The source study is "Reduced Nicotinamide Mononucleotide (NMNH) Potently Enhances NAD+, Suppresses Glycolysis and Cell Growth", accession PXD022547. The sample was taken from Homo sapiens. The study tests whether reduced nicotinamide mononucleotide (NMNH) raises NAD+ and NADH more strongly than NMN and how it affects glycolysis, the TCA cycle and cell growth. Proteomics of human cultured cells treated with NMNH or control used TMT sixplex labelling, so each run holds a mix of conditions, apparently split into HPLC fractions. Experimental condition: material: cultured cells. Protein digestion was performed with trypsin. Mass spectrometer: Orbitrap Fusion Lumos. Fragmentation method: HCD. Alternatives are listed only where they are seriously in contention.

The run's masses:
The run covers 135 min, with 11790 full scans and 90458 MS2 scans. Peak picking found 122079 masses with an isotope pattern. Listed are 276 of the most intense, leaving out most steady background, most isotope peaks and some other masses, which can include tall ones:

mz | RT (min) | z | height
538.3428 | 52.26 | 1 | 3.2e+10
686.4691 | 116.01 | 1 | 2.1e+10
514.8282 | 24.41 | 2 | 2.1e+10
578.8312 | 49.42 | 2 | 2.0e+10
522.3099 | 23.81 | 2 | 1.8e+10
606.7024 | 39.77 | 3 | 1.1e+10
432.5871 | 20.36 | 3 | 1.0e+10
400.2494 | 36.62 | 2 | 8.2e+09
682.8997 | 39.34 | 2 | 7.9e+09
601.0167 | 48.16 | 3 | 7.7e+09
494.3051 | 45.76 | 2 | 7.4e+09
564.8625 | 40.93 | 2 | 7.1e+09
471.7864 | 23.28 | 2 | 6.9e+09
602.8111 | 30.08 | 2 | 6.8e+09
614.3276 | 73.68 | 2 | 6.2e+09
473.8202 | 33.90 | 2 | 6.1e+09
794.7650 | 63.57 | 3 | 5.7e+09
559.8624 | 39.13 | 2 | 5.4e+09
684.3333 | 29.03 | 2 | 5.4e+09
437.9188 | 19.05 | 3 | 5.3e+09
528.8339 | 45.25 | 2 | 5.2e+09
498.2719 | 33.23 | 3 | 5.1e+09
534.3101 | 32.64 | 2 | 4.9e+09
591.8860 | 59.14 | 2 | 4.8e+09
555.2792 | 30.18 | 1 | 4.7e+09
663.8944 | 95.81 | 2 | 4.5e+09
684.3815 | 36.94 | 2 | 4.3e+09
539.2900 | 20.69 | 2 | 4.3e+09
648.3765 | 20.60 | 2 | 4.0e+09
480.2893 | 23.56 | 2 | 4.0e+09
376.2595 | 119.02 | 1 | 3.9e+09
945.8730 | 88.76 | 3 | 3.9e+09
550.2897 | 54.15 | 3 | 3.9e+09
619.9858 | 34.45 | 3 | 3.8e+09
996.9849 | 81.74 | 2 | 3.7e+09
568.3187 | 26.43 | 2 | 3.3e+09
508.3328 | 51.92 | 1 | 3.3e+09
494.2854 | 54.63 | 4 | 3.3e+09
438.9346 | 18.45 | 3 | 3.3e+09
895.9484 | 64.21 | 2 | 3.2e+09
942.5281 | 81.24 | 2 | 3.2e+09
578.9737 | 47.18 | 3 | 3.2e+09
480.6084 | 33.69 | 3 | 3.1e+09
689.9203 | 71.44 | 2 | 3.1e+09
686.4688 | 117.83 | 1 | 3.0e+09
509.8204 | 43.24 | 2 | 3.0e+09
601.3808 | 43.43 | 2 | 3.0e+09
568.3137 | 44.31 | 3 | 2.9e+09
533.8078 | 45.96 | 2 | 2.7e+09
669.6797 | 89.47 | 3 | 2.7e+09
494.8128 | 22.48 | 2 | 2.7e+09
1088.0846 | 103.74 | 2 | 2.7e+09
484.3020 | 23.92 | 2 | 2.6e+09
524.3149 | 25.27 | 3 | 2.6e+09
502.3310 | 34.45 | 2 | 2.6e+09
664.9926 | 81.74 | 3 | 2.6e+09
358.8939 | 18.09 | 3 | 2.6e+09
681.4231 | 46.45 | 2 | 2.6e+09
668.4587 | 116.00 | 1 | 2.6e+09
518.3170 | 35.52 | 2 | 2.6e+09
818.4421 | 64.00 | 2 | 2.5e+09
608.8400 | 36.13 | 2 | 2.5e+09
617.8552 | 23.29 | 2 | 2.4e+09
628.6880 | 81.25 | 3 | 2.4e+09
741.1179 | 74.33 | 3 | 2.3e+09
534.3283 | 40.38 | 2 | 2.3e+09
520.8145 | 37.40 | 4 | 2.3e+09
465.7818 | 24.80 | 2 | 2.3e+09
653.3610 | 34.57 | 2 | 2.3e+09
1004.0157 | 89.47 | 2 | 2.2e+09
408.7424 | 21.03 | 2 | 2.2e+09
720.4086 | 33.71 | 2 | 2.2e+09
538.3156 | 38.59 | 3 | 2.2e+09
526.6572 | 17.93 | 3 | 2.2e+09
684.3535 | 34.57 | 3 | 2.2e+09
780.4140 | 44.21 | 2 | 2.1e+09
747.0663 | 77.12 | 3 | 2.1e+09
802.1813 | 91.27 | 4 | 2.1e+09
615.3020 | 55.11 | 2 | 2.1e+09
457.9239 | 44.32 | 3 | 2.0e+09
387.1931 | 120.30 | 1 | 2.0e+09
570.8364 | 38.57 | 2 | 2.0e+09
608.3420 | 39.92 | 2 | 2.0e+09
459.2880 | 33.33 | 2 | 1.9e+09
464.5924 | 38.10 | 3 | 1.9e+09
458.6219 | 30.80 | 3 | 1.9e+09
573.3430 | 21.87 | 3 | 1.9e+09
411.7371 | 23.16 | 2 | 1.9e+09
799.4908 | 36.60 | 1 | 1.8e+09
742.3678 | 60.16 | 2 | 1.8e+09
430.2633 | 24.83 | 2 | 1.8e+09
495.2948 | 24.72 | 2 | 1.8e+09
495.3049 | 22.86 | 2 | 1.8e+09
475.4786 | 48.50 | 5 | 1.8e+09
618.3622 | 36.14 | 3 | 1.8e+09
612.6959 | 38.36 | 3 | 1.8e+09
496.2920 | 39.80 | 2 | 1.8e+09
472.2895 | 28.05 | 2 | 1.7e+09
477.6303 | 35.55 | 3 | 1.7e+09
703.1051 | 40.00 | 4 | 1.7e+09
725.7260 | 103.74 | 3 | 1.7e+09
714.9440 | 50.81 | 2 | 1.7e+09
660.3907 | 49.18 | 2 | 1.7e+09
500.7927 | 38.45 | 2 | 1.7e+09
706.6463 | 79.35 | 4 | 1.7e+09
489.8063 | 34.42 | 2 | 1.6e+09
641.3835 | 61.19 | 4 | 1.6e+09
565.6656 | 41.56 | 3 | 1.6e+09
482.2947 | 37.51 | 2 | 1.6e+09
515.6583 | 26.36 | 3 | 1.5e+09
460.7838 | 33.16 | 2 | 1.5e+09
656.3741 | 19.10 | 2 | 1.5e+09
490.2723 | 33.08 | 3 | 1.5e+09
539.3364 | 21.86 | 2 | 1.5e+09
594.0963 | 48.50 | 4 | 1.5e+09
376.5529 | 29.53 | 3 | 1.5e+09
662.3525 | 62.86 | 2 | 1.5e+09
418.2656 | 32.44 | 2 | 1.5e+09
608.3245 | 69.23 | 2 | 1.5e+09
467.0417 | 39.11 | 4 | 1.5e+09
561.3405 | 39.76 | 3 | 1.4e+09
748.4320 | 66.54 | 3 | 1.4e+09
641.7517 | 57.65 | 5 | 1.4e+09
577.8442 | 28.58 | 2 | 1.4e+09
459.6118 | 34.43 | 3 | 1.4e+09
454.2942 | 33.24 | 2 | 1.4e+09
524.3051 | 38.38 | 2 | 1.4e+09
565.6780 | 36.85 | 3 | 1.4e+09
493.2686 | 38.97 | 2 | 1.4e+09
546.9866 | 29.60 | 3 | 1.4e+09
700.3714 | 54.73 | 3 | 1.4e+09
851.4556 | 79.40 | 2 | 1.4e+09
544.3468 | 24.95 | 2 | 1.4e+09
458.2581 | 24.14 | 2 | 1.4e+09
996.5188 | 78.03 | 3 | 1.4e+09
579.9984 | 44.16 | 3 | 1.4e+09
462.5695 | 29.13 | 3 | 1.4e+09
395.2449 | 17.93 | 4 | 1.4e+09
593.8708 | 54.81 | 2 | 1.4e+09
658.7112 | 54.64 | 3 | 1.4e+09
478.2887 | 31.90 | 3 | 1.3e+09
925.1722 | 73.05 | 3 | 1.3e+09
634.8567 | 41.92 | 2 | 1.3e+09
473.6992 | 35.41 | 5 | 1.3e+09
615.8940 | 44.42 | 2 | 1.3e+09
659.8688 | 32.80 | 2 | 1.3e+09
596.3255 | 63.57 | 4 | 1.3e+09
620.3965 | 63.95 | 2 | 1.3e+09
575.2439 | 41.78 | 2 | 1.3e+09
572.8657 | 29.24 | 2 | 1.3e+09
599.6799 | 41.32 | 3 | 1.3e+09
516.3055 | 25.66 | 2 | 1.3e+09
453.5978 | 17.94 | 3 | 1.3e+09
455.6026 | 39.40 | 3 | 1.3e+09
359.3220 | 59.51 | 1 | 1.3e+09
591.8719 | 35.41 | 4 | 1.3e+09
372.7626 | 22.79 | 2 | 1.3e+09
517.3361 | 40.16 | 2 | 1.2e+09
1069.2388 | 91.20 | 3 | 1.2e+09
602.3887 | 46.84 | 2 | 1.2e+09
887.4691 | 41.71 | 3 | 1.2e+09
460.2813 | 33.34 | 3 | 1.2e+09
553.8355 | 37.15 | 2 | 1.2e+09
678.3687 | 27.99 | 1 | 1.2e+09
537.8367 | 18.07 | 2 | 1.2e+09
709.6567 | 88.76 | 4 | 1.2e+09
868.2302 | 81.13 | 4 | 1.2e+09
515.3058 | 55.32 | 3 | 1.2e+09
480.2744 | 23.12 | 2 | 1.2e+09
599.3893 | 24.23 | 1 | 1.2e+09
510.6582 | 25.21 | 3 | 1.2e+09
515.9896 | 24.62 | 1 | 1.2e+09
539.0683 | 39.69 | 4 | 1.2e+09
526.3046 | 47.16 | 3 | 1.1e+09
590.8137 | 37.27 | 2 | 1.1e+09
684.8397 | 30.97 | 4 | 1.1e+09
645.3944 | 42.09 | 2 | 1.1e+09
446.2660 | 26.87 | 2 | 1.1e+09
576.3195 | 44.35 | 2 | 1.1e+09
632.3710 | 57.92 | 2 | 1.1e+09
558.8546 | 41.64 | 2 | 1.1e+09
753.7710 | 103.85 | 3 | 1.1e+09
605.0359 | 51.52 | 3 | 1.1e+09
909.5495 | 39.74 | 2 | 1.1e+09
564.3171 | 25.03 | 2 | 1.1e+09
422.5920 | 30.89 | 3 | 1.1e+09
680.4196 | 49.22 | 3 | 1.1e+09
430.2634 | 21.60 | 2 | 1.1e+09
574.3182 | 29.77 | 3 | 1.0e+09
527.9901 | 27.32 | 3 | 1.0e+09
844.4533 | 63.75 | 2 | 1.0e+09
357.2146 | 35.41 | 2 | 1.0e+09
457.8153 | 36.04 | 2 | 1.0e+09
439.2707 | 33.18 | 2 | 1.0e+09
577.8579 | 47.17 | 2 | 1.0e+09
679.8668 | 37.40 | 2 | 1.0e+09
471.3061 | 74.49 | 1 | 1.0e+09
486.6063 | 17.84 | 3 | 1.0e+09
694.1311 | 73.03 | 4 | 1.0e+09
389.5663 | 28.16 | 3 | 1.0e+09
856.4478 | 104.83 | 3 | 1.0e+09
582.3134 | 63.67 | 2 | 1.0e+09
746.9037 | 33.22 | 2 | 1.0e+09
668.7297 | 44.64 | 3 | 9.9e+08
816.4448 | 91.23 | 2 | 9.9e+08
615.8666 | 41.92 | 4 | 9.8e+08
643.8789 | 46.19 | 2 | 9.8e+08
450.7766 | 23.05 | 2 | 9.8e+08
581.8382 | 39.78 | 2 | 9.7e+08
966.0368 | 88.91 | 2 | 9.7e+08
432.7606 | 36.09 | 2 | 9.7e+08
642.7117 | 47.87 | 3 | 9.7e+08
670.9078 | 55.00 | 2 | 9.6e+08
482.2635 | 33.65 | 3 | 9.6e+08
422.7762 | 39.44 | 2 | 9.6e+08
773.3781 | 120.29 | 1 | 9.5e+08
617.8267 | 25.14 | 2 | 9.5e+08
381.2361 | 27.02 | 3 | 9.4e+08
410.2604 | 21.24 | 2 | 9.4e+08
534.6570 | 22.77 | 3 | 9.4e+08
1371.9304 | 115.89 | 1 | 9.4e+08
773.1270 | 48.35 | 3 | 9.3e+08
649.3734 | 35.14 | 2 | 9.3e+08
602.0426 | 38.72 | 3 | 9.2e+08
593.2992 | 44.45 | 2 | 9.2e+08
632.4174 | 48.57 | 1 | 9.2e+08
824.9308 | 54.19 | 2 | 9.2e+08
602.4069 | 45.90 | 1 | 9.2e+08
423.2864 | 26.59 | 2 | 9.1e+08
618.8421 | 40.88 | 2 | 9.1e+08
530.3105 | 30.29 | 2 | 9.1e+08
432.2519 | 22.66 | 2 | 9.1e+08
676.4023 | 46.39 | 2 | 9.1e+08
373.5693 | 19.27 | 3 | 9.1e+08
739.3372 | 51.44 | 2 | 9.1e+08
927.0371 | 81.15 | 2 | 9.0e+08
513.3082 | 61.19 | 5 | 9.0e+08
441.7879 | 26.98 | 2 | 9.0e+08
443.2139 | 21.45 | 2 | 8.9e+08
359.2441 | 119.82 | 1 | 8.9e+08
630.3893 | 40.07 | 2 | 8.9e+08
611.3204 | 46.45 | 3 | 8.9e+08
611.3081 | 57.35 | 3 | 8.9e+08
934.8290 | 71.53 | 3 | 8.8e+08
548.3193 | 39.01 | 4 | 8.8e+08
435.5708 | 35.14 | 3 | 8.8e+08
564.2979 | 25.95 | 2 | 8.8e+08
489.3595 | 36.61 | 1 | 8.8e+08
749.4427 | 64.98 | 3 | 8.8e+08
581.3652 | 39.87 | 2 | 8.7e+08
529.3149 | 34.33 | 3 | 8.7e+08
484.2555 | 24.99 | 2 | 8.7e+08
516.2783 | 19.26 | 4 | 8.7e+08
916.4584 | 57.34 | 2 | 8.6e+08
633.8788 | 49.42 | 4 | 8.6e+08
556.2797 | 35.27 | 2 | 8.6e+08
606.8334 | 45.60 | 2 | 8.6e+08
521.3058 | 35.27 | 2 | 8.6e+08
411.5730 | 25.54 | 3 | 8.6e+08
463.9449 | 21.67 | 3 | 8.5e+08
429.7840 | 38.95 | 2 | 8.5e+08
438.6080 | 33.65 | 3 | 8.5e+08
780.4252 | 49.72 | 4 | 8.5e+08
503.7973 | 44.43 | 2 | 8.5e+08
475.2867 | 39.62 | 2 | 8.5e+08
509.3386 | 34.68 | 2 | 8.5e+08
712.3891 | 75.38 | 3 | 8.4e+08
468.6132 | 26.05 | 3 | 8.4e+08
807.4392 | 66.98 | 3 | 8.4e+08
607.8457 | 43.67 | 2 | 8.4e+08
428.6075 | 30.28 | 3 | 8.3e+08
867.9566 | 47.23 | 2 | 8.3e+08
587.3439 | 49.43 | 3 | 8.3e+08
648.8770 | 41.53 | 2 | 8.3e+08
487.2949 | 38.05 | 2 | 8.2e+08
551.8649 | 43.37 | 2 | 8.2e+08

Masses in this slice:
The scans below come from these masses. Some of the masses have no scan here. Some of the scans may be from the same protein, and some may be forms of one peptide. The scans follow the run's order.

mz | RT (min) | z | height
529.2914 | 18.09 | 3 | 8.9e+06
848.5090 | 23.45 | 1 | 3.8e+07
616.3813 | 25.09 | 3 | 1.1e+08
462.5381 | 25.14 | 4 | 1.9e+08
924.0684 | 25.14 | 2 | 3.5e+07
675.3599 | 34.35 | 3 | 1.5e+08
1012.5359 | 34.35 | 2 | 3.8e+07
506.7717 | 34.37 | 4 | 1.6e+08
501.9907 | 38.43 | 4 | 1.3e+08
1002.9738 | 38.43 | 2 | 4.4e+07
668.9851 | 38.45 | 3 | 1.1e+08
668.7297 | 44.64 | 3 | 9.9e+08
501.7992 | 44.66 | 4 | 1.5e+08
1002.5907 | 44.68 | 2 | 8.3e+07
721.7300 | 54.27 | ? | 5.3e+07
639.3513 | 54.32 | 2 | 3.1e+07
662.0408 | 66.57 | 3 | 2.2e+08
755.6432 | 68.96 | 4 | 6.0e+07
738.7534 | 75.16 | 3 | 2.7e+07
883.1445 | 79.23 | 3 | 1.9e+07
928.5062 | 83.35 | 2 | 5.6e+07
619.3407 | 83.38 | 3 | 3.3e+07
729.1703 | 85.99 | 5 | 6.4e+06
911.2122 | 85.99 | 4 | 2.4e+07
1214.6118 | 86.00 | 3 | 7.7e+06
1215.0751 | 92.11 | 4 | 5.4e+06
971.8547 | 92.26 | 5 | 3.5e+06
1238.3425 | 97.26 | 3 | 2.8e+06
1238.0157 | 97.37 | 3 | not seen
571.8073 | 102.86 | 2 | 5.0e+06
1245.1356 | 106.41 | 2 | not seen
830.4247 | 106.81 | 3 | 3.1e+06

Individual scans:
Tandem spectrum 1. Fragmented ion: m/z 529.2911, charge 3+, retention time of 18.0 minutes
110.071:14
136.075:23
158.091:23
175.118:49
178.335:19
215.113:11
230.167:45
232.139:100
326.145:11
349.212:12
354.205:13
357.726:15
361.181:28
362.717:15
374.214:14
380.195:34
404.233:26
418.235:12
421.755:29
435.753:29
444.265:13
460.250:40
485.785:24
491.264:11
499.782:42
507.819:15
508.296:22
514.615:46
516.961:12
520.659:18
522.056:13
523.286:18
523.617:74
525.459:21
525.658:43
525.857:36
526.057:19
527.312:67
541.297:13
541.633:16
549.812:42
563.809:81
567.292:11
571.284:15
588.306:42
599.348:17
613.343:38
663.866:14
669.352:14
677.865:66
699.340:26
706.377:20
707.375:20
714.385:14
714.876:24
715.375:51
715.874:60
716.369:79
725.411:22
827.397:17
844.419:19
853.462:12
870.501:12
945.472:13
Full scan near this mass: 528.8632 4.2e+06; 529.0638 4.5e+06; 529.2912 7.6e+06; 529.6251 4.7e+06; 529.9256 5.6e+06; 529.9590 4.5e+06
Peak labels:
  158.091 y1-NH3
  175.118 y1
  215.113 y2-NH3
  230.167 cleaved tag
  232.139 y2
  361.181 y3
  362.717 b5-H2O++
  435.753 b6++
  460.250 y4
  491.264 b7-NH3++
  499.782 b7++
  523.286 p-H2O+++
  523.617 p-NH3+++
  527.312 b3-NH3
  563.809 b8++
  571.284 y5-NH3
  588.306 y5
  613.343 b9++
  669.352 b10-NH3++
  677.865 b10++
  699.340 y6-NH3
  706.377 b11++
  716.369 y6
  725.411 b5-NH3
  827.397 y7-NH3
  844.419 y7
  853.462 b6-NH3
  870.501 b6
  945.472 y8
Proposed sequence: [+229.1629]-RTGPTQQQVEGR
Confidence: near certain, 99%

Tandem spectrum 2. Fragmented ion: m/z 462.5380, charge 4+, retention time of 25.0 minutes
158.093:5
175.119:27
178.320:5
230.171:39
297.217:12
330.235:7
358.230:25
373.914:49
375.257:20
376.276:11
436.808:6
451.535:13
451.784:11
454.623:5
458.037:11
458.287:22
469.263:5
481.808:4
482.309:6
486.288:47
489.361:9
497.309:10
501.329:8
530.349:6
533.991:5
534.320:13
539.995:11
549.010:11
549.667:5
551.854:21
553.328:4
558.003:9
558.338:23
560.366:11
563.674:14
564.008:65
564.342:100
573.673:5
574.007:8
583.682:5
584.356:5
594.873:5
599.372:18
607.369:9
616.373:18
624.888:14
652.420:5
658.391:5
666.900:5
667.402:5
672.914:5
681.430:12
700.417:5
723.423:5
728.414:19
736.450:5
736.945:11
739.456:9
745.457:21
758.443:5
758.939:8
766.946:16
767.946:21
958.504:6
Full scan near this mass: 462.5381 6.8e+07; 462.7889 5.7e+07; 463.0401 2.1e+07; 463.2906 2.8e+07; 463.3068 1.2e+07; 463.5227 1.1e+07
Peak labels:
  158.093 y1-NH3
  175.119 y1
  230.171 cleaved tag
  297.217 y3+++
  330.235 a1
  358.230 b1
  373.914 y5+++
  436.808 y3-NH3++
  454.623 y7+++
  458.037 p-H2O++++
  458.287 p-NH3++++
  469.263 b2-NH3
  486.288 b2
  497.309 y8+++
  501.329 y4-NH3++
  551.854 y5-NH3++
  560.366 y5++
  599.372 b3
  616.373 y6-NH3++
  624.888 y6++
  658.391 b7++
  672.914 y7-NH3++
  681.430 y7++
  700.417 a4
  728.414 b4
  736.450 y8-H2O++
  736.945 y8-NH3++
  745.457 y8++
  958.504 b6
Proposed sequence: [+229.1629]-QQLETEK[+229.1629]K[+229.1629]R
Confidence: near certain, 99%

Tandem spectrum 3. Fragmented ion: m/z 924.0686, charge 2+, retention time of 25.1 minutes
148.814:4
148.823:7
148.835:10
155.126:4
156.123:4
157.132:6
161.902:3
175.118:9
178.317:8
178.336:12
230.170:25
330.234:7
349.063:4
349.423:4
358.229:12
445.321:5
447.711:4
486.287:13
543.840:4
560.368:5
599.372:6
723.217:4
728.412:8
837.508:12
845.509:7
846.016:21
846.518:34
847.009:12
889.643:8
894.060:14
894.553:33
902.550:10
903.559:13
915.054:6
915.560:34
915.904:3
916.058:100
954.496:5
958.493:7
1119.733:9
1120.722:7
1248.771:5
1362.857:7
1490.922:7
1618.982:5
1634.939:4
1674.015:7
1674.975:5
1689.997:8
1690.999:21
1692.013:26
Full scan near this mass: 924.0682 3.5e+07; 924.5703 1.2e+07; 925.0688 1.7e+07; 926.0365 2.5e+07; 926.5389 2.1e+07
Same neutral mass as scan 2, in a different charge state and at about the same time. Recurring here: that scan's b1, b2, b3, b4, b6, y1 and y5++.
Peak labels:
  175.118 y1
  230.170 cleaved tag
  330.234 a1
  358.229 b1
  486.287 b2
  560.368 y5++
  599.372 b3
  728.412 b4
  889.643 y3
  915.054 p-H2O++
  915.560 p-NH3++
  958.493 b6
  1119.733 y5
  1248.771 y6
Proposed sequence: [+229.1629]-QQLETEK[+229.1629]K[+229.1629]R
Confidence: near certain, 99%

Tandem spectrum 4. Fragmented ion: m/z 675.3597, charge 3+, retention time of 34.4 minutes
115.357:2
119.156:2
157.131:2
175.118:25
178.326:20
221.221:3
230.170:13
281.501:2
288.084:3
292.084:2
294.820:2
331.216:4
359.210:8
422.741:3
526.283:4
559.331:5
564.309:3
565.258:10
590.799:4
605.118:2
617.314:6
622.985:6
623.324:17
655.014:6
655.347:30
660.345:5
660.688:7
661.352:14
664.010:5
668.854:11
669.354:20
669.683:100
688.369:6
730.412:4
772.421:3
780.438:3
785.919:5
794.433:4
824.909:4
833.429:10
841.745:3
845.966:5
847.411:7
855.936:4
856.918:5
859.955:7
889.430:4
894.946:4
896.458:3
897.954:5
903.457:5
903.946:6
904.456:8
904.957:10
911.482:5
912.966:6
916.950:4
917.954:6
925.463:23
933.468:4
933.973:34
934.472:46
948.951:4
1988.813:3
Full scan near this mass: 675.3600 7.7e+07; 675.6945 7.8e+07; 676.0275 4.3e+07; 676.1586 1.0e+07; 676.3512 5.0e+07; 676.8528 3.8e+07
Peak labels:
  175.118 y1
  230.170 cleaved tag
  331.216 a1
  359.210 b1
  422.741 b5++
  526.283 y6++
  559.331 b3
  565.258 y4
  590.799 y7++
  660.345 y8-NH3++
  668.854 y8++
  669.354 p-H2O+++
  669.683 p-NH3+++
  688.369 b4
  730.412 b8++
  785.919 b9-NH3++
  794.433 b9++
  824.909 y11-NH3++
  833.429 y11++
  859.955 b10++
  916.950 b11-NH3++
Proposed sequence: [+229.1629]-ETVEREK[+229.1629]EQMMR
Confidence: near certain, 99%

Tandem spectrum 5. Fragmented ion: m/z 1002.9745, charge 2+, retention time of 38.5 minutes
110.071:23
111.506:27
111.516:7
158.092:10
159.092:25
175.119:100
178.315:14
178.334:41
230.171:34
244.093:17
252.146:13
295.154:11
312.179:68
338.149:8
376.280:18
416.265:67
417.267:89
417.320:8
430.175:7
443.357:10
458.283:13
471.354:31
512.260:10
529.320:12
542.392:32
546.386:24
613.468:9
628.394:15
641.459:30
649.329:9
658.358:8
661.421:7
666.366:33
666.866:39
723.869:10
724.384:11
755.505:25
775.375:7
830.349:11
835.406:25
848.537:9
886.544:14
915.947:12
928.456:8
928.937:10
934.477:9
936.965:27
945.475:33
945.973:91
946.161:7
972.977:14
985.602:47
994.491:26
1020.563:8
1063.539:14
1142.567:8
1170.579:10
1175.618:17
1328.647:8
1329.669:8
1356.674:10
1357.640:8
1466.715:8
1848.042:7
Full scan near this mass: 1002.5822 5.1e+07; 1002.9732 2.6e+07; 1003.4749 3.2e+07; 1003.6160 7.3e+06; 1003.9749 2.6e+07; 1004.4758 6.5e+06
Peak labels:
  110.071 H immonium
  158.092 y1-NH3
  159.092 W immonium
  175.119 y1
  244.093 b2
  295.154 y2-NH3
  312.179 y2
  338.149 internal HAE
  430.175 b3
  512.260 y4
  649.329 y5
  666.366 y10++
  666.866 y10++ 13C
  723.869 y11++
  830.349 b6
  835.406 y6
  934.477 y7
  936.965 y14-NH3++
  945.475 y14++
  1142.567 a9
  1170.579 b9
  1175.618 y9
Proposed sequence: DQWEDRIQVWHAEHR
Confidence: near certain, 99%

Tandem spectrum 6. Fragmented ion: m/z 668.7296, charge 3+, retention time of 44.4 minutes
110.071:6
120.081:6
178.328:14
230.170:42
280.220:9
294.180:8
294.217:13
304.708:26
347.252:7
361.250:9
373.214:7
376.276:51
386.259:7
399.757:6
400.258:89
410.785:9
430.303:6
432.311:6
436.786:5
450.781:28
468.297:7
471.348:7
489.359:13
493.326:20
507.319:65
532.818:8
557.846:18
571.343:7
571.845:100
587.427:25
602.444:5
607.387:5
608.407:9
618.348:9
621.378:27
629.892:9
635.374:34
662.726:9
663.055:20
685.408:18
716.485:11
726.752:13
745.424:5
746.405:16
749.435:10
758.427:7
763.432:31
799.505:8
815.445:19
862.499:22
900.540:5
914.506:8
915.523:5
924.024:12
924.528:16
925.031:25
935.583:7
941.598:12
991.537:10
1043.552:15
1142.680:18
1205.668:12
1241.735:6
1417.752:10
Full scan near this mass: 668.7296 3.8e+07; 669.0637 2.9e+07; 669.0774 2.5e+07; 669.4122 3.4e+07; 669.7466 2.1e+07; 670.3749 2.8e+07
Peak labels:
  230.170 cleaved tag
  294.217 b1++
  376.276 y1
  400.258 b3++
  450.781 b4++
  507.319 y2
  571.845 b6++
  587.427 b1
  618.348 y3-NH3
  621.378 b7++
  635.374 y3
  662.726 p-H2O+++
  663.055 p-NH3+++
  685.408 b8++
  745.424 y4-H2O
  746.405 y4-NH3
  749.435 b9++
  763.432 y4
  799.505 b3
  862.499 y5
  991.537 y6
  1142.680 b6
  1205.668 y8
  1417.752 y10
Proposed sequence: [+229.1629]-K[+229.1629]PDTIEVQQMK[+229.1629]
Confidence: near certain, 99%

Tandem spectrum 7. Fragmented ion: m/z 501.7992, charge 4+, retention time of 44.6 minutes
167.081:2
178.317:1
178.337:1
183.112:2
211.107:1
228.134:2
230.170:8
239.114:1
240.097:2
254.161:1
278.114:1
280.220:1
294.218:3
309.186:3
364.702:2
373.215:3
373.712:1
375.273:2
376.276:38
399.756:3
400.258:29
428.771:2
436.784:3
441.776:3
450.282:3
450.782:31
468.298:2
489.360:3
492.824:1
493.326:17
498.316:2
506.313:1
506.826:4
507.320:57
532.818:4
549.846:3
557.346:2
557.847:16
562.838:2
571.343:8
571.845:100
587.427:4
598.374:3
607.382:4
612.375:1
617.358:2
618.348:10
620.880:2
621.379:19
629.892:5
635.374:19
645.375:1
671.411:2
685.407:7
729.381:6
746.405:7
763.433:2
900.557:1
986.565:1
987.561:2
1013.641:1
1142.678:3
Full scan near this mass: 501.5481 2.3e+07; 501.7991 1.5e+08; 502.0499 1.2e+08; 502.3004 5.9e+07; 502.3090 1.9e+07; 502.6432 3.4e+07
The same neutral mass as scan 6, at another charge and at about the same time. The peaks in common include that scan's b6, b6++, b7++, b8++, y1, y2, y3 and y4.
Peak labels:
  228.134 internal VQ
  230.170 cleaved tag
  254.161 y2++
  294.218 b1++
  373.712 y4-NH3++
  376.276 y1
  400.258 b3++
  441.776 b4-H2O++
  450.782 b4++
  498.316 b5-H2O++
  507.320 y2
  562.838 b6-H2O++
  571.845 b6++
  587.427 b1
  612.375 b7-H2O++
  618.348 y3-NH3
  621.379 b7++
  635.374 y3
  685.407 b8++
  746.405 y4-NH3
  763.433 y4
  900.557 b4
  1013.641 b5
  1142.678 b6
Proposed sequence: [+229.1629]-K[+229.1629]PDTIEVQQMK[+229.1629]
Confidence: near certain, 99%

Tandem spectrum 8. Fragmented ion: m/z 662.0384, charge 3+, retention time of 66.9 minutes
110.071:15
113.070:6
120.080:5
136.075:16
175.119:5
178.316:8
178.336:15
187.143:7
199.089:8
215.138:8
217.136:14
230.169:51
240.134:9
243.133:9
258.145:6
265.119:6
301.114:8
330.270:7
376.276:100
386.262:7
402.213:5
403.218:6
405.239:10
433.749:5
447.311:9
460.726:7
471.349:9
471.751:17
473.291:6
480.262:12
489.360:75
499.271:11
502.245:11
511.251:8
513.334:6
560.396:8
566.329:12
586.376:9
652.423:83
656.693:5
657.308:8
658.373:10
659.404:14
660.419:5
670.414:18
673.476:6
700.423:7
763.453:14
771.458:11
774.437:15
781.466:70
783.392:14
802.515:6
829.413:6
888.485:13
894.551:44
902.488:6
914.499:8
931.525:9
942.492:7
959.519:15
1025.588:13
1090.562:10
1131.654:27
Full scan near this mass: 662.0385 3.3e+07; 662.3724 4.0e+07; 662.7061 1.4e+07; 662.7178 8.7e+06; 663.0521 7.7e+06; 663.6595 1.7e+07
Peak labels:
  136.075 Y immonium
  215.138 internal LE-CO
  230.169 cleaved tag
  243.133 internal LE
  301.114 internal DNA
  376.276 y1
  471.349 y2-H2O
  471.751 b7-NH3++
  473.291 internal K[+229.1629]D
  480.262 b7++
  489.360 y2
  586.376 internal LK[+229.1629]D
  652.423 y3
  658.373 internal K[+229.1629]DNA
  700.423 internal LK[+229.1629]DN
  763.453 y4-H2O
  774.437 b5
  781.466 y4
  888.485 b6
  894.551 y5
  931.525 a7
  942.492 b7-NH3
  959.519 b7
  1025.588 y6
  1090.562 b8
Proposed sequence: GMLK[+229.1629]DNAMLEYLK[+229.1629]
Confidence: near certain, 99%

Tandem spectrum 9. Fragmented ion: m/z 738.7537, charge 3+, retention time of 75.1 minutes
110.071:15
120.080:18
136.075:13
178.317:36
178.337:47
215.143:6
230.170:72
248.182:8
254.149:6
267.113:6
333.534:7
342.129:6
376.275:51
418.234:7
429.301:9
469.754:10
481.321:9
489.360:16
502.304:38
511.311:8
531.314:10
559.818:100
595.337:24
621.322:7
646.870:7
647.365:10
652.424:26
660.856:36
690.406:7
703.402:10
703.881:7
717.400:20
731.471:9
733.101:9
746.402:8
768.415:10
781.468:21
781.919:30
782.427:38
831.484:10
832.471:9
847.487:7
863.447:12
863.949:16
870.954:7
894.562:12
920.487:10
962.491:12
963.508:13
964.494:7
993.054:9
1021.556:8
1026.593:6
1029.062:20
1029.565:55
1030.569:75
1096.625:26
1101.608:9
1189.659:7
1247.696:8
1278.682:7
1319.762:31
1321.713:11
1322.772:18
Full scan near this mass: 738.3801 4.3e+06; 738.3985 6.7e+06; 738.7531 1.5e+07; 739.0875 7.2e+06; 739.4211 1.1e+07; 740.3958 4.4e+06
Against scan 8, the neutral mass is about 230.15 Da heavier. Shared peaks include scan 8's y1, y2, y3 and y4. Shifted by that mass, divided by the ion's charge: scan 8's b7 to 1189.659, b7++ to 595.337.
Peak labels:
  136.075 Y immonium
  230.170 cleaved tag
  376.275 y1
  418.234 b2
  489.360 y2
  502.304 b5++
  531.314 b3
  559.818 b6++
  595.337 b7++
  652.424 y3
  660.856 b8++
  717.400 b9++
  781.468 y4
  781.919 b10++
  782.427 b10++ 13C
  863.447 b11++
  863.949 b11++ 13C
  1096.625 y7
  1101.608 b6-NH3
  1189.659 b7
Proposed sequence: [+229.1629]-GMLK[+229.1629]DN[+0.9840]AMLEYLK[+229.1629]
Confidence: near certain, 99%

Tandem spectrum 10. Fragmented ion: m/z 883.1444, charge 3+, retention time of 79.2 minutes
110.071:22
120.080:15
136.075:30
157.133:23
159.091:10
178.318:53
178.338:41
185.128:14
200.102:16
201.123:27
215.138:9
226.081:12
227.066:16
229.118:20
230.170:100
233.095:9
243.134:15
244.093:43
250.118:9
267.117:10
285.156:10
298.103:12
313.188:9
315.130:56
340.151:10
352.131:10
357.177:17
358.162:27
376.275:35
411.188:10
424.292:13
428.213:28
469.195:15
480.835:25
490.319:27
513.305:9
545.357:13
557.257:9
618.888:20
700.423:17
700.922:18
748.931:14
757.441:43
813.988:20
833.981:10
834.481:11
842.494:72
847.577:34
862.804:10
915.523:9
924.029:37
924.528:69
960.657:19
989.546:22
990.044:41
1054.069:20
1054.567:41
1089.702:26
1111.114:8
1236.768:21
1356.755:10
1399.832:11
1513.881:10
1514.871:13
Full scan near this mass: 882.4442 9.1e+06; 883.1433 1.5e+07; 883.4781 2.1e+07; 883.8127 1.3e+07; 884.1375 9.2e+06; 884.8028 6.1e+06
Peak labels:
  120.080 F immonium
  136.075 Y immonium
  157.133 a2
  185.128 b2
  200.102 internal AQ
  201.123 internal DL-CO
  215.138 internal LE-CO
  229.118 internal DL
  230.170 cleaved tag
  243.134 internal LE
  244.093 internal QD
  285.156 internal GIN
  313.188 b3
  315.130 internal AQD
  340.151 internal DLE-H2O
  352.131 internal MYG
  357.177 internal QDL
  358.162 internal DLE
  376.275 y1
  411.188 b4-NH3
  424.292 y3++
  428.213 b4
  480.835 y4++
  490.319 y2
  545.357 y5++
  618.888 y6++
  700.423 y7++
  700.922 y7++ 13C
  748.931 y8-NH3++
  757.441 y8++
  813.988 y9++
  833.981 y10-NH3++
  834.481 y10-NH3++ 13C
  842.494 y10++
  847.577 y3
  915.523 y11-NH3++
  924.029 y11++
  924.528 y11++ 13C
  960.657 y4
  989.546 y12++
  990.044 y12++ 13C
  1054.069 y13++
  1054.567 y13++ 13C
  1089.702 y5
  1236.768 y6
  1399.832 y7
  1513.881 y8
Proposed sequence: IAQDLEMYGINYFEIK[+229.1629]NK[+229.1629]
Confidence: near certain, 99%

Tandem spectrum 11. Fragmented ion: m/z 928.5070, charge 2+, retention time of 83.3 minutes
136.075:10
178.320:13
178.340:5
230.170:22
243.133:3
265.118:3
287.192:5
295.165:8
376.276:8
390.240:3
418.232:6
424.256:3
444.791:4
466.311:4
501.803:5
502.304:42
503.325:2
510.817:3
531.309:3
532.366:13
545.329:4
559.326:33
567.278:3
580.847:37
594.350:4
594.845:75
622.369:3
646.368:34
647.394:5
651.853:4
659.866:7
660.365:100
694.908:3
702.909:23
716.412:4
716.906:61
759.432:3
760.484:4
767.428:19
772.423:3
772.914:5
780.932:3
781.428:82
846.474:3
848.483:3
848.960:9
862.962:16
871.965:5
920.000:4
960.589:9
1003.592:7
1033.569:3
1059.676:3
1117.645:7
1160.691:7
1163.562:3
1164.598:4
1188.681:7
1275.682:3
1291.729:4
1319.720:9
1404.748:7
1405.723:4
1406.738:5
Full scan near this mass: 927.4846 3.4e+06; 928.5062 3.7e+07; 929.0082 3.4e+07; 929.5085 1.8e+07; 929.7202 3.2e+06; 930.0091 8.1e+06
Peak labels:
  136.075 Y immonium
  230.170 cleaved tag
  243.133 internal LE
  287.192 b1
  295.165 y2
  390.240 a2
  418.232 b2
  503.325 a3
  559.326 b6++
  594.845 b7++
  651.853 b8-NH3++
  660.365 b8++
  716.906 b9++
  772.423 b10-H2O++
  772.914 b10-NH3++
  781.428 b10++
  862.962 b11++
  920.000 p-NH3++
  1003.592 b5
  1117.645 b6
  1160.691 a7
  1188.681 b7
  1291.729 a8
  1319.720 b8
Proposed sequence: [+229.1629]-GMLK[+229.1629]DNAMLEYL
Confidence: near certain, 99%

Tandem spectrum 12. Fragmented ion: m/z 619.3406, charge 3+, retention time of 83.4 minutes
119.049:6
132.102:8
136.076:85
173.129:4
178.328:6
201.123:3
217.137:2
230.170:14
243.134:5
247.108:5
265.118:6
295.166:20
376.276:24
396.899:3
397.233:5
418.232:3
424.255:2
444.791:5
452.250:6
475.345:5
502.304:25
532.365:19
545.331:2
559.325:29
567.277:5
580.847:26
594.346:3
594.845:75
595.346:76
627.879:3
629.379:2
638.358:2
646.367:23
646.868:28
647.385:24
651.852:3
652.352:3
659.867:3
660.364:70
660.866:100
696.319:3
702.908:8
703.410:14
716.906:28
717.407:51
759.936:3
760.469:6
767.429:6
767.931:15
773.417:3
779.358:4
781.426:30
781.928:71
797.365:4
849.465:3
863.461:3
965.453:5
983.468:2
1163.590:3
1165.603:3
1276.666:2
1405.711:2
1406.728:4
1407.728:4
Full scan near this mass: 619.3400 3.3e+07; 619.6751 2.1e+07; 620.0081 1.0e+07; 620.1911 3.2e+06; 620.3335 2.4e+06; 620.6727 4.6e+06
The same neutral mass as scan 11, at another charge and at about the same time. Recurring here: that scan's b2, b6++, b7++, b8++, b9++, b10++ and y2.
Peak labels:
  132.102 y1
  136.076 Y immonium
  230.170 cleaved tag
  295.166 y2
  418.232 b2
  444.791 b4++
  502.304 b5++
  559.325 b6++
  594.845 b7++
  595.346 b7++ 13C
  651.852 b8-NH3++
  652.352 b8-NH3++ 13C
  660.364 b8++
  660.866 b8++ 13C
  716.906 b9++
  781.426 b10++
Proposed sequence: [+229.1629]-GMLK[+229.1629]DNAMLEYL
Confidence: near certain, 99%

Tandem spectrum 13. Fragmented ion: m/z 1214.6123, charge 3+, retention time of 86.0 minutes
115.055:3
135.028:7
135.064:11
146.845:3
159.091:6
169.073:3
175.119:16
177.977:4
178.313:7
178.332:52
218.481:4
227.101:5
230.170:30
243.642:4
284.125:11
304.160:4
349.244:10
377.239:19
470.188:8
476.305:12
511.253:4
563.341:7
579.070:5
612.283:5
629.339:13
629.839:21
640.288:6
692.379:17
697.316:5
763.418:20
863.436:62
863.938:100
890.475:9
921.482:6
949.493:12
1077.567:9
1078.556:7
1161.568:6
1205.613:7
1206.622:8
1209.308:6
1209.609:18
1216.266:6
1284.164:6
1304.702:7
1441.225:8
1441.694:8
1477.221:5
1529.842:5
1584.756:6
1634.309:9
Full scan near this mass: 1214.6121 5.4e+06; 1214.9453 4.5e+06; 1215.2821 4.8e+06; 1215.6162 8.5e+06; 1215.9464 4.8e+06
Peak labels:
  159.091 W immonium
  175.119 y1
  230.170 cleaved tag
  304.160 y2
  349.244 a1
  377.239 b1
  476.305 b2
  563.341 b3
  629.339 y11++
  692.379 b4
  763.418 b5
  863.436 y17++
  863.938 y17++ 13C
  890.475 y7
  949.493 b6
  1077.567 b7
  1205.613 b8
  1206.622 b8 13C
  1304.702 b9
Proposed sequence: [+229.1629]-FVSEAWQQVQQQLDGGPAGEGGPRPVQYVER
Confidence: very likely, 90%

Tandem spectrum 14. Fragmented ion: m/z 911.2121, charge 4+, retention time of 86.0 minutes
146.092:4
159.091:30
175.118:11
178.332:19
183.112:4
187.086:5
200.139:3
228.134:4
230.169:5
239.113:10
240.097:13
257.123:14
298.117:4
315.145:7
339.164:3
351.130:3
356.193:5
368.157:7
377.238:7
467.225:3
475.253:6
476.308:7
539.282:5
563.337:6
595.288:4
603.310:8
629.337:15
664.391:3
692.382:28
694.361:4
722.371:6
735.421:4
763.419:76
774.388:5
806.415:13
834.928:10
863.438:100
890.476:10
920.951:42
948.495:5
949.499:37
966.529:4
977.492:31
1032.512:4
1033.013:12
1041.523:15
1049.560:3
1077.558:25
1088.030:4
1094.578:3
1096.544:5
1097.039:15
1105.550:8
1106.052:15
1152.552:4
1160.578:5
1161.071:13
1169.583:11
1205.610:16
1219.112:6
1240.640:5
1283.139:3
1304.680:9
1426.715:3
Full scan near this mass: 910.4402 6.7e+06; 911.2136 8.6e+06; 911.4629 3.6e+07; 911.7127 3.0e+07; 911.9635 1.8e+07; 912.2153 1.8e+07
Same neutral mass as scan 13, in a different charge state and at about the same time. Recurring here: scan 13's b6, b7, b8, b9, y1, y7, y11++ and y17++.
Peak labels:
  159.091 W immonium
  175.118 y1
  200.139 internal QV-CO
  228.134 internal QV
  230.169 cleaved tag
  257.123 internal QQ
  315.145 internal WQ
  339.164 y5-NH3++
  356.193 internal QQV
  377.238 b1
  476.308 b2
  563.337 b3
  629.337 y11++
  664.391 a4
  692.382 b4
  722.371 y13++
  735.421 a5
  763.419 b5
  806.415 y15++
  834.928 y16++
  863.438 y17++
  890.476 y7
  920.951 y18++
  949.499 b6
  977.492 y19++
  1032.512 y20-H2O++
  1033.013 y20-NH3++
  1041.523 y20++
  1049.560 a7
  1077.558 b7
  1096.544 y21-H2O++
  1097.039 y21-NH3++
  1105.550 y21++
  1106.052 y21++ 13C
  1160.578 y22-H2O++
  1161.071 y22-NH3++
  1169.583 y22++
  1205.610 b8
  1219.112 y23++
  1240.640 y11-NH3
  1283.139 y24++
  1304.680 b9
  1426.715 y13-NH3
Proposed sequence: [+229.1629]-FVSEAWQQVQQQLDGGPAGEGGPRPVQYVER
Confidence: near certain, 99%

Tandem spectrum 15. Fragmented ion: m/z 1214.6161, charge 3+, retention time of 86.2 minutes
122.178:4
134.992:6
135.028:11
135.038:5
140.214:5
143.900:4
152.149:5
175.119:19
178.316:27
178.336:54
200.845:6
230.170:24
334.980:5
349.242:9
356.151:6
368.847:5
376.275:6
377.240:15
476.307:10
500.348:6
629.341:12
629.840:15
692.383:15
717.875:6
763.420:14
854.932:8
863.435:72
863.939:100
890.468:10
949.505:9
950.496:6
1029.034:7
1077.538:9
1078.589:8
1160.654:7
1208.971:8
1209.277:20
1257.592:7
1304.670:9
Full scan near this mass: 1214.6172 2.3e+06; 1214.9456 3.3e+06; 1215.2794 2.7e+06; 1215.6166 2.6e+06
The same neutral mass as scan 14, in a different charge state and at about the same time. Recurring here: scan 14's b5, b6, b7, b9, y1, y7, y11++ and y17++.
Peak labels:
  175.119 y1
  230.170 cleaved tag
  349.242 a1
  377.240 b1
  476.307 b2
  629.341 y11++
  629.840 y11++ 13C
  692.383 b4
  763.420 b5
  854.932 y17-NH3++
  863.435 y17++
  863.939 y17++ 13C
  890.468 y7
  949.505 b6
  1077.538 b7
  1304.670 b9
Proposed sequence: [+229.1629]-FVSEAWQQVQQQLDGGPAGEGGPRPVQYVER
Confidence: very likely, 90%

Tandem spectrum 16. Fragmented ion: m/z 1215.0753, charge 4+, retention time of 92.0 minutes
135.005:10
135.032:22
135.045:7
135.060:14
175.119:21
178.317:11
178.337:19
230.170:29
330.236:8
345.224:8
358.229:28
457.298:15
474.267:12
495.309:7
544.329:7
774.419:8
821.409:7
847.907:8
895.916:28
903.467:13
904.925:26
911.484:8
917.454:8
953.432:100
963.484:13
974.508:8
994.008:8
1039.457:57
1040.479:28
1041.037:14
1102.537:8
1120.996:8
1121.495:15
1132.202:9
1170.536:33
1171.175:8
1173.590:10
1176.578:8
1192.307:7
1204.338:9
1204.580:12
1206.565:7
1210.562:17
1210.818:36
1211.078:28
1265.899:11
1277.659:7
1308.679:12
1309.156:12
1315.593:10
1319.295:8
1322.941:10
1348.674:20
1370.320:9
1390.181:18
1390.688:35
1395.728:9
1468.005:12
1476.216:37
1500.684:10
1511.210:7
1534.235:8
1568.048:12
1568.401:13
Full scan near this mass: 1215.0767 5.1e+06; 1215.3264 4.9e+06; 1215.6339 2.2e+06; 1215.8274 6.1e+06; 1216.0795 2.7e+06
Peak labels:
  175.119 y1
  230.170 cleaved tag
  330.236 a1
  345.224 y3
  358.229 b1
  457.298 b2
  474.267 y4
  544.329 b3
  774.419 b5
  821.409 y7
  895.916 b13++
  903.467 b6
  953.432 b14++
  963.484 y9
  974.508 b7
  1039.457 b16++
  1102.537 b8
  1120.996 b17++
  1121.495 b17++ 13C
  1173.590 b9
  1176.578 y11
  1210.562 p-NH3++++
  1210.818 p-NH3++++ 13C
  1211.078 p-NH3++++ 13C2
  1277.659 y12
  1308.679 y22++
  1315.593 b20-H2O++
  1348.674 y13
  1390.181 y23++
  1390.688 y23++ 13C
  1476.216 y25++
Proposed sequence: [+229.1629]-QVSTEEAQAWC[+57.0215]RDN[+0.9840]GDYPYFETSAK[+229.1629]DATNVAAAFEEAVR isolated at M+1
Confidence: very likely, 90%

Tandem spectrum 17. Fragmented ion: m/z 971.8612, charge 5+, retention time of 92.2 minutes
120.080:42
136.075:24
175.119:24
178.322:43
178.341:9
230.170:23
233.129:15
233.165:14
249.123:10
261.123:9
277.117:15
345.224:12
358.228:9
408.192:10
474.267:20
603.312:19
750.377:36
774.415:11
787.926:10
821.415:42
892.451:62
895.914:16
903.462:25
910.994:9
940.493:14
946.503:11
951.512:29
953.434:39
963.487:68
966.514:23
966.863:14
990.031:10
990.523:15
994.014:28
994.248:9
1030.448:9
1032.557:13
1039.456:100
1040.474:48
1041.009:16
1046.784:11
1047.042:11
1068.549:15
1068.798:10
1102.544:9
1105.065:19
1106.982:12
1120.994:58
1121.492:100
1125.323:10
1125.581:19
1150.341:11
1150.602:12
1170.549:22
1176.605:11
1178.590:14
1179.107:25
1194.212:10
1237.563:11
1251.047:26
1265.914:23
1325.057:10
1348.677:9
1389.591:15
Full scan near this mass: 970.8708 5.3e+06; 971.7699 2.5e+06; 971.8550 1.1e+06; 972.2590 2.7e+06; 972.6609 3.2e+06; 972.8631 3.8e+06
Peak labels:
  120.080 F immonium
  136.075 Y immonium
  175.119 y1
  230.170 cleaved tag
  345.224 y3
  358.228 b1
  408.192 internal PYF
  474.267 y4
  603.312 y5
  750.377 y6
  774.415 b5
  821.415 y7
  892.451 y8
  895.914 b13++
  903.462 b6
  910.994 y15++
  946.503 y16++
  963.487 y9
  990.031 y17++
  1030.448 b16-NH3++
  1102.544 b8
  1105.065 y19++
  1176.605 y11
  1178.590 y20++
  1348.677 y13
Proposed sequence: [+229.1629]-QVSTEEAQAWC[+57.0215]RDNGDYPYFETSAK[+229.1629]DATNVAAAFEEAVR
Confidence: near certain, 99%

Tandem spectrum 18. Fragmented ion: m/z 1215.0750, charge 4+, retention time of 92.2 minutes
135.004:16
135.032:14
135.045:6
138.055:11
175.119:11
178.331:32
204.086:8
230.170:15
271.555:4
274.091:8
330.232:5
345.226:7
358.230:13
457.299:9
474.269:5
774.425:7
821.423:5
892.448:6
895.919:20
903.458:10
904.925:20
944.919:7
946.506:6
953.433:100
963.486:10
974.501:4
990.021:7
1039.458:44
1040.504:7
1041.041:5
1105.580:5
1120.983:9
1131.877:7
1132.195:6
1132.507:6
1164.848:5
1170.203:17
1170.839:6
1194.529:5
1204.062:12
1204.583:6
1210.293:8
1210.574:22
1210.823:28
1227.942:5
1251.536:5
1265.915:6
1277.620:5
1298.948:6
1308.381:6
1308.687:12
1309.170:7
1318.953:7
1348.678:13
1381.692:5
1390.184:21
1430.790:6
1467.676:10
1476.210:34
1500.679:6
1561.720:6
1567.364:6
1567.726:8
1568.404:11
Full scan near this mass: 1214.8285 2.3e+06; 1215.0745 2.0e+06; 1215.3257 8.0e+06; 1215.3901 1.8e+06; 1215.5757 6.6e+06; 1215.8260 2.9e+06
Peak labels:
  175.119 y1
  230.170 cleaved tag
  330.232 a1
  345.226 y3
  358.230 b1
  457.299 b2
  474.269 y4
  774.425 b5
  821.423 y7
  892.448 y8
  895.919 b13++
  903.458 b6
  944.919 b14-NH3++
  946.506 y16++
  953.433 b14++
  963.486 y9
  974.501 b7
  990.021 y17++
  1039.458 b16++
  1120.983 b17++
  1131.877 b25+++
  1170.203 b26+++
  1210.574 p-NH3++++
  1210.823 p-NH3++++ 13C
  1308.687 y22++
  1348.678 y13
  1381.692 y23-NH3++
  1390.184 y23++
  1467.676 y25-NH3++
  1476.210 y25++
Proposed sequence: [+229.1629]-QVSTEEAQAWC[+57.0215]RDN[+0.9840]GDYPYFETSAK[+229.1629]DATNVAAAFEEAVR isolated at M+1
Confidence: very likely, 90%

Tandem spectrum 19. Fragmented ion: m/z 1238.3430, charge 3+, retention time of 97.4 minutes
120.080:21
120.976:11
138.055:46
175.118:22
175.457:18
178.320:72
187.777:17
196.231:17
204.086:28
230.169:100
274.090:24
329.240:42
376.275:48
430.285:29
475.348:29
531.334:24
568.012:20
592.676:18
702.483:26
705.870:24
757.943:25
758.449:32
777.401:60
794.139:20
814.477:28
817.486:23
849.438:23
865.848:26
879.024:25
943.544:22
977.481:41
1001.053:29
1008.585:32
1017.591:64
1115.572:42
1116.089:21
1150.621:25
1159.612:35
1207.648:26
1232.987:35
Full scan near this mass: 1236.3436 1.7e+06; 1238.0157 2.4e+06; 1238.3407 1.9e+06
Peak labels:
  120.080 F immonium
  230.169 cleaved tag
  329.240 b1
  376.275 y1
  430.285 b2
  475.348 y2
  531.334 b3
  702.483 y4
  777.401 b5
  817.486 y5
  977.481 b7
  1008.585 y14-H2O++
  1017.591 y14++
Proposed sequence: [+229.1629]-VTTMDAELEFAIQPN[+0.9840]TTGK[+229.1629]QLFDQVVK[+229.1629] isolated at M+1
Confidence: likely, 65%
Runners-up: [+229.1629]-VTTMDAELEFAIQPNTTGK[+229.1629]Q[+0.9840]LFDQVVK[+229.1629] isolated at M+1, long shot, 20%

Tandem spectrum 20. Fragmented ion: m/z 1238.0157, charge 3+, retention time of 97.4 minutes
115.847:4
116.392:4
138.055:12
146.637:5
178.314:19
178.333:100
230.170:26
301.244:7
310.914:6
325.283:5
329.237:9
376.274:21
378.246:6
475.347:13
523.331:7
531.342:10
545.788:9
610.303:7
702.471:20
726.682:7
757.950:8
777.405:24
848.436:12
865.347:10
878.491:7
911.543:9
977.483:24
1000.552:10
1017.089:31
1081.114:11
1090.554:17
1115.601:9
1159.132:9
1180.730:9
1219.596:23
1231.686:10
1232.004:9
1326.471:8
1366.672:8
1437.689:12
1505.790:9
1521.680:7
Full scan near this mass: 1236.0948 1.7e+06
Peak labels:
  230.170 cleaved tag
  301.244 a1
  329.237 b1
  376.274 y1
  475.347 y2
  531.342 b3
  702.471 y4
  777.405 b5
  848.436 b6
  911.543 y12++
  977.483 b7
  1017.089 y14++
  1081.114 y15++
  1090.554 b8
  1219.596 b9
  1231.686 p-H2O+++
  1232.004 p-NH3+++
  1366.672 b10
  1437.689 b11
Proposed sequence: [+229.1629]-VTTMDAELEFAIQPNTTGK[+229.1629]QLFDQVVK[+229.1629] isolated at M+1
Confidence: near certain, 99%

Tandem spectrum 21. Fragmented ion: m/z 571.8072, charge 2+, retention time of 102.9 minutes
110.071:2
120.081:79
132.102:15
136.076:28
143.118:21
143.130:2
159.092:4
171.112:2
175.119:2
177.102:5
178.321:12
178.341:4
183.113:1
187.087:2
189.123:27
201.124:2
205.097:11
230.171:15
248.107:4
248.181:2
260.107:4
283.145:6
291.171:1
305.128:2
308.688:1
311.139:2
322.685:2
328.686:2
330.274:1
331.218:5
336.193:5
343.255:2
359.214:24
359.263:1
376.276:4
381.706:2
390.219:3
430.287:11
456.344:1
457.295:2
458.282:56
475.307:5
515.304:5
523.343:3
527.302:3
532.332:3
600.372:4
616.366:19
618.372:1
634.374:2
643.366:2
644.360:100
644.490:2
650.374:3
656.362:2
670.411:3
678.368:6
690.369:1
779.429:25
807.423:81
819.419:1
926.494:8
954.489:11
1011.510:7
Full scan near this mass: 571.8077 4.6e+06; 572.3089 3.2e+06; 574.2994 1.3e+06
Peak labels:
  120.081 F immonium
  132.102 y1
  136.076 Y immonium
  159.092 W immonium
  171.112 y2-H2O
  177.102 internal FG-CO
  189.123 y2
  205.097 internal FG
  230.171 cleaved tag
  283.145 internal YF-CO
  311.139 internal YF
  331.218 a1
  336.193 y3
  359.214 b1
  430.287 a2
  458.282 b2
  616.366 a3
  644.360 b3
  779.429 a4
  807.423 b4
  926.494 a5
  954.489 b5
  1011.510 b6
Proposed sequence: [+229.1629]-EVWYFGL
Confidence: near certain, 98%

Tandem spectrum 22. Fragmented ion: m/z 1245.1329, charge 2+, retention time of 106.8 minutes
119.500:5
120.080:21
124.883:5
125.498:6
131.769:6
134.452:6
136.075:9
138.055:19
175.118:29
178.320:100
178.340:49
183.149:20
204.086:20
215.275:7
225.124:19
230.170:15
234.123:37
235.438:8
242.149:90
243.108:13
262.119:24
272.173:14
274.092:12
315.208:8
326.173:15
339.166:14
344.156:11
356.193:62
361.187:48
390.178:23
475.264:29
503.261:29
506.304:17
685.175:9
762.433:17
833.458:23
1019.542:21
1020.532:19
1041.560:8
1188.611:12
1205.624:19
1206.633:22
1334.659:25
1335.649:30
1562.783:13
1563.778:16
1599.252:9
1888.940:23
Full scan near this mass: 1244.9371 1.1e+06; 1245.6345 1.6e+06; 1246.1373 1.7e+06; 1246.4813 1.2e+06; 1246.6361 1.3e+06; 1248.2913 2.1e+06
Peak labels:
  120.080 F immonium
  175.118 y1
  225.124 b2-NH3
  242.149 b2
  326.173 internal PID
  339.166 b3-NH3
  356.193 b3
  361.187 internal NFV
  390.178 internal QNF
  475.264 a4
  503.261 b4
  506.304 y4
  762.433 y6
  833.458 y7
  1019.542 y8
  1188.611 y19++
  1205.624 y9
  1206.633 y9 13C
  1334.659 y10
  1562.783 y12
  1563.778 y12 13C
Proposed sequence: LQNFVPIDLDEWWAQQFLAR
Confidence: near certain, 99%

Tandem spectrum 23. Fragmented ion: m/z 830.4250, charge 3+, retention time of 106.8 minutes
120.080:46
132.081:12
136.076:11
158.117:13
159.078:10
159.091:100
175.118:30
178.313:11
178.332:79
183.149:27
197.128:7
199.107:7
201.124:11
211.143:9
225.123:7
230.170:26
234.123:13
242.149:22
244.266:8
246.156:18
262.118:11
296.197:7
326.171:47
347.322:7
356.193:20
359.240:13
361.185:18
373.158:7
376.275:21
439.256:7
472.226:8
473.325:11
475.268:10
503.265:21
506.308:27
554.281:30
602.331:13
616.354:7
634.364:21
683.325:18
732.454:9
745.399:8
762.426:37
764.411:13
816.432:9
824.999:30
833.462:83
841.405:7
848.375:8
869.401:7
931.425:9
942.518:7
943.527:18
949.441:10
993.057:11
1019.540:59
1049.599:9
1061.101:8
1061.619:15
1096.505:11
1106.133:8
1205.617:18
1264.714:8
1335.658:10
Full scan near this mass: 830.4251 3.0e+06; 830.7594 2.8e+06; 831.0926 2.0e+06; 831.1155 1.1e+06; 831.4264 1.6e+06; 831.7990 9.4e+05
Same neutral mass as scan 22, in a different charge state and at about the same time. The peaks in common include scan 22's b3, b4, y1, y4, y6, y7, y8 and y9.
Peak labels:
  120.080 F immonium
  159.091 W immonium
  175.118 y1
  183.149 internal PI-CO
  197.128 internal VP
  211.143 internal PI
  225.123 b2-NH3
  234.123 internal NF-CO
  242.149 b2
  246.156 y2
  262.118 internal NF
  326.171 internal PID
  356.193 b3
  359.240 y3
  361.185 internal NFV
  439.256 internal PIDL
  475.268 a4
  503.265 b4
  506.308 y4
  554.281 internal PIDLD
  602.331 b5
  634.364 y5
  683.325 internal PIDLDE
  745.399 y6-NH3
  762.426 y6
  816.432 y7-NH3
  833.462 y7
  1019.540 y8
  1205.617 y9
Proposed sequence: LQNFVPIDLDEWWAQQFLAR
Confidence: near certain, 99%

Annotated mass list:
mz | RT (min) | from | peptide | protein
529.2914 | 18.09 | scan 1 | [+229.1629]-RTGPTQQQVEGR | MCRIP2
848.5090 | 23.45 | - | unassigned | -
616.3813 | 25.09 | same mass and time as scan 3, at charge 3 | [+229.1629]-QQLETEK[+229.1629]K[+229.1629]R | EZR
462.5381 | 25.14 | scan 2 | [+229.1629]-QQLETEK[+229.1629]K[+229.1629]R | EZR
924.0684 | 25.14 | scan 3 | [+229.1629]-QQLETEK[+229.1629]K[+229.1629]R | EZR
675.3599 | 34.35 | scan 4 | [+229.1629]-ETVEREK[+229.1629]EQMMR | EZR
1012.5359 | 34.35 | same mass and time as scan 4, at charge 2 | [+229.1629]-ETVEREK[+229.1629]EQMMR | EZR
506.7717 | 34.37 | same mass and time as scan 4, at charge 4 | [+229.1629]-ETVEREK[+229.1629]EQMMR | EZR
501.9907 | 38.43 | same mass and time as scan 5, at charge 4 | DQWEDRIQVWHAEHR | EZR
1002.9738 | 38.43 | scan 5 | DQWEDRIQVWHAEHR | EZR
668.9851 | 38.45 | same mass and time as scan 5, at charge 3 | DQWEDRIQVWHAEHR | EZR
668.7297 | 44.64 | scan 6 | [+229.1629]-K[+229.1629]PDTIEVQQMK[+229.1629] | EZR (or a close relative)
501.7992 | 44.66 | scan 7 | [+229.1629]-K[+229.1629]PDTIEVQQMK[+229.1629] | EZR (or a close relative)
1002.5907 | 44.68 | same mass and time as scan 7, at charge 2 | [+229.1629]-K[+229.1629]PDTIEVQQMK[+229.1629] | EZR (or a close relative)
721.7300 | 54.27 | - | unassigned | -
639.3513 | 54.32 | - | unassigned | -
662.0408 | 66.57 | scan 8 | GMLK[+229.1629]DNAMLEYLK[+229.1629] | EZR
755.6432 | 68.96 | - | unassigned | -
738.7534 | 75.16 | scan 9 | [+229.1629]-GMLK[+229.1629]DN[+0.9840]AMLEYLK[+229.1629] | EZR
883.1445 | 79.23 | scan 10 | IAQDLEMYGINYFEIK[+229.1629]NK[+229.1629] | EZR
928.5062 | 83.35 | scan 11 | [+229.1629]-GMLK[+229.1629]DNAMLEYL | EZR
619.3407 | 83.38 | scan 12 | [+229.1629]-GMLK[+229.1629]DNAMLEYL | EZR
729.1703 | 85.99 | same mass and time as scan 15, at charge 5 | [+229.1629]-FVSEAWQQVQQQLDGGPAGEGGPRPVQYVER | MCRIP2
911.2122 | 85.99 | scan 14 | [+229.1629]-FVSEAWQQVQQQLDGGPAGEGGPRPVQYVER | MCRIP2
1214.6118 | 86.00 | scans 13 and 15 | [+229.1629]-FVSEAWQQVQQQLDGGPAGEGGPRPVQYVER | MCRIP2
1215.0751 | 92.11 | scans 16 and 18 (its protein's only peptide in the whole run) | [+229.1629]-QVSTEEAQAWC[+57.0215]RDN[+0.9840]GDYPYFETSAK[+229.1629]DATNVAAAFEEAVR isolated at M+1 | RAB9A (rests on one peptide)
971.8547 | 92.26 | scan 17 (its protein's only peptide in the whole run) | [+229.1629]-QVSTEEAQAWC[+57.0215]RDNGDYPYFETSAK[+229.1629]DATNVAAAFEEAVR | RAB9A (rests on one peptide)
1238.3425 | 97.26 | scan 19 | [+229.1629]-VTTMDAELEFAIQPN[+0.9840]TTGK[+229.1629]QLFDQVVK[+229.1629] isolated at M+1 (uncertain) | EZR (or a close relative)
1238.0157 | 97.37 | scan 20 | [+229.1629]-VTTMDAELEFAIQPNTTGK[+229.1629]QLFDQVVK[+229.1629] isolated at M+1 | EZR (or a close relative)
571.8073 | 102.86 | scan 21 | [+229.1629]-EVWYFGL | EZR
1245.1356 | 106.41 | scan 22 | LQNFVPIDLDEWWAQQFLAR | MCRIP2
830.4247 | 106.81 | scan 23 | LQNFVPIDLDEWWAQQFLAR | MCRIP2

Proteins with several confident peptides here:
- Scans 1, 13, 14, 15, 22 and 23: 3 peptides of MAPK regulated corepressor interacting protein 2 (MCRIP2, Q9BUT9). These scans cover residues 16-27, 100-130 and 136-155 of its 160 residues.
- Scans 2, 3, 4, 5, 6, 7, 8, 9, 10, 11, 12, 19, 20 and 21: 9 peptides of Ezrin (EZR, P15311). These scans cover residues 9-35, 41-47, 166-211, 296-306, 321-329 and 331-342 of its 586 residues. 2 of the peptides could also come from a close relative.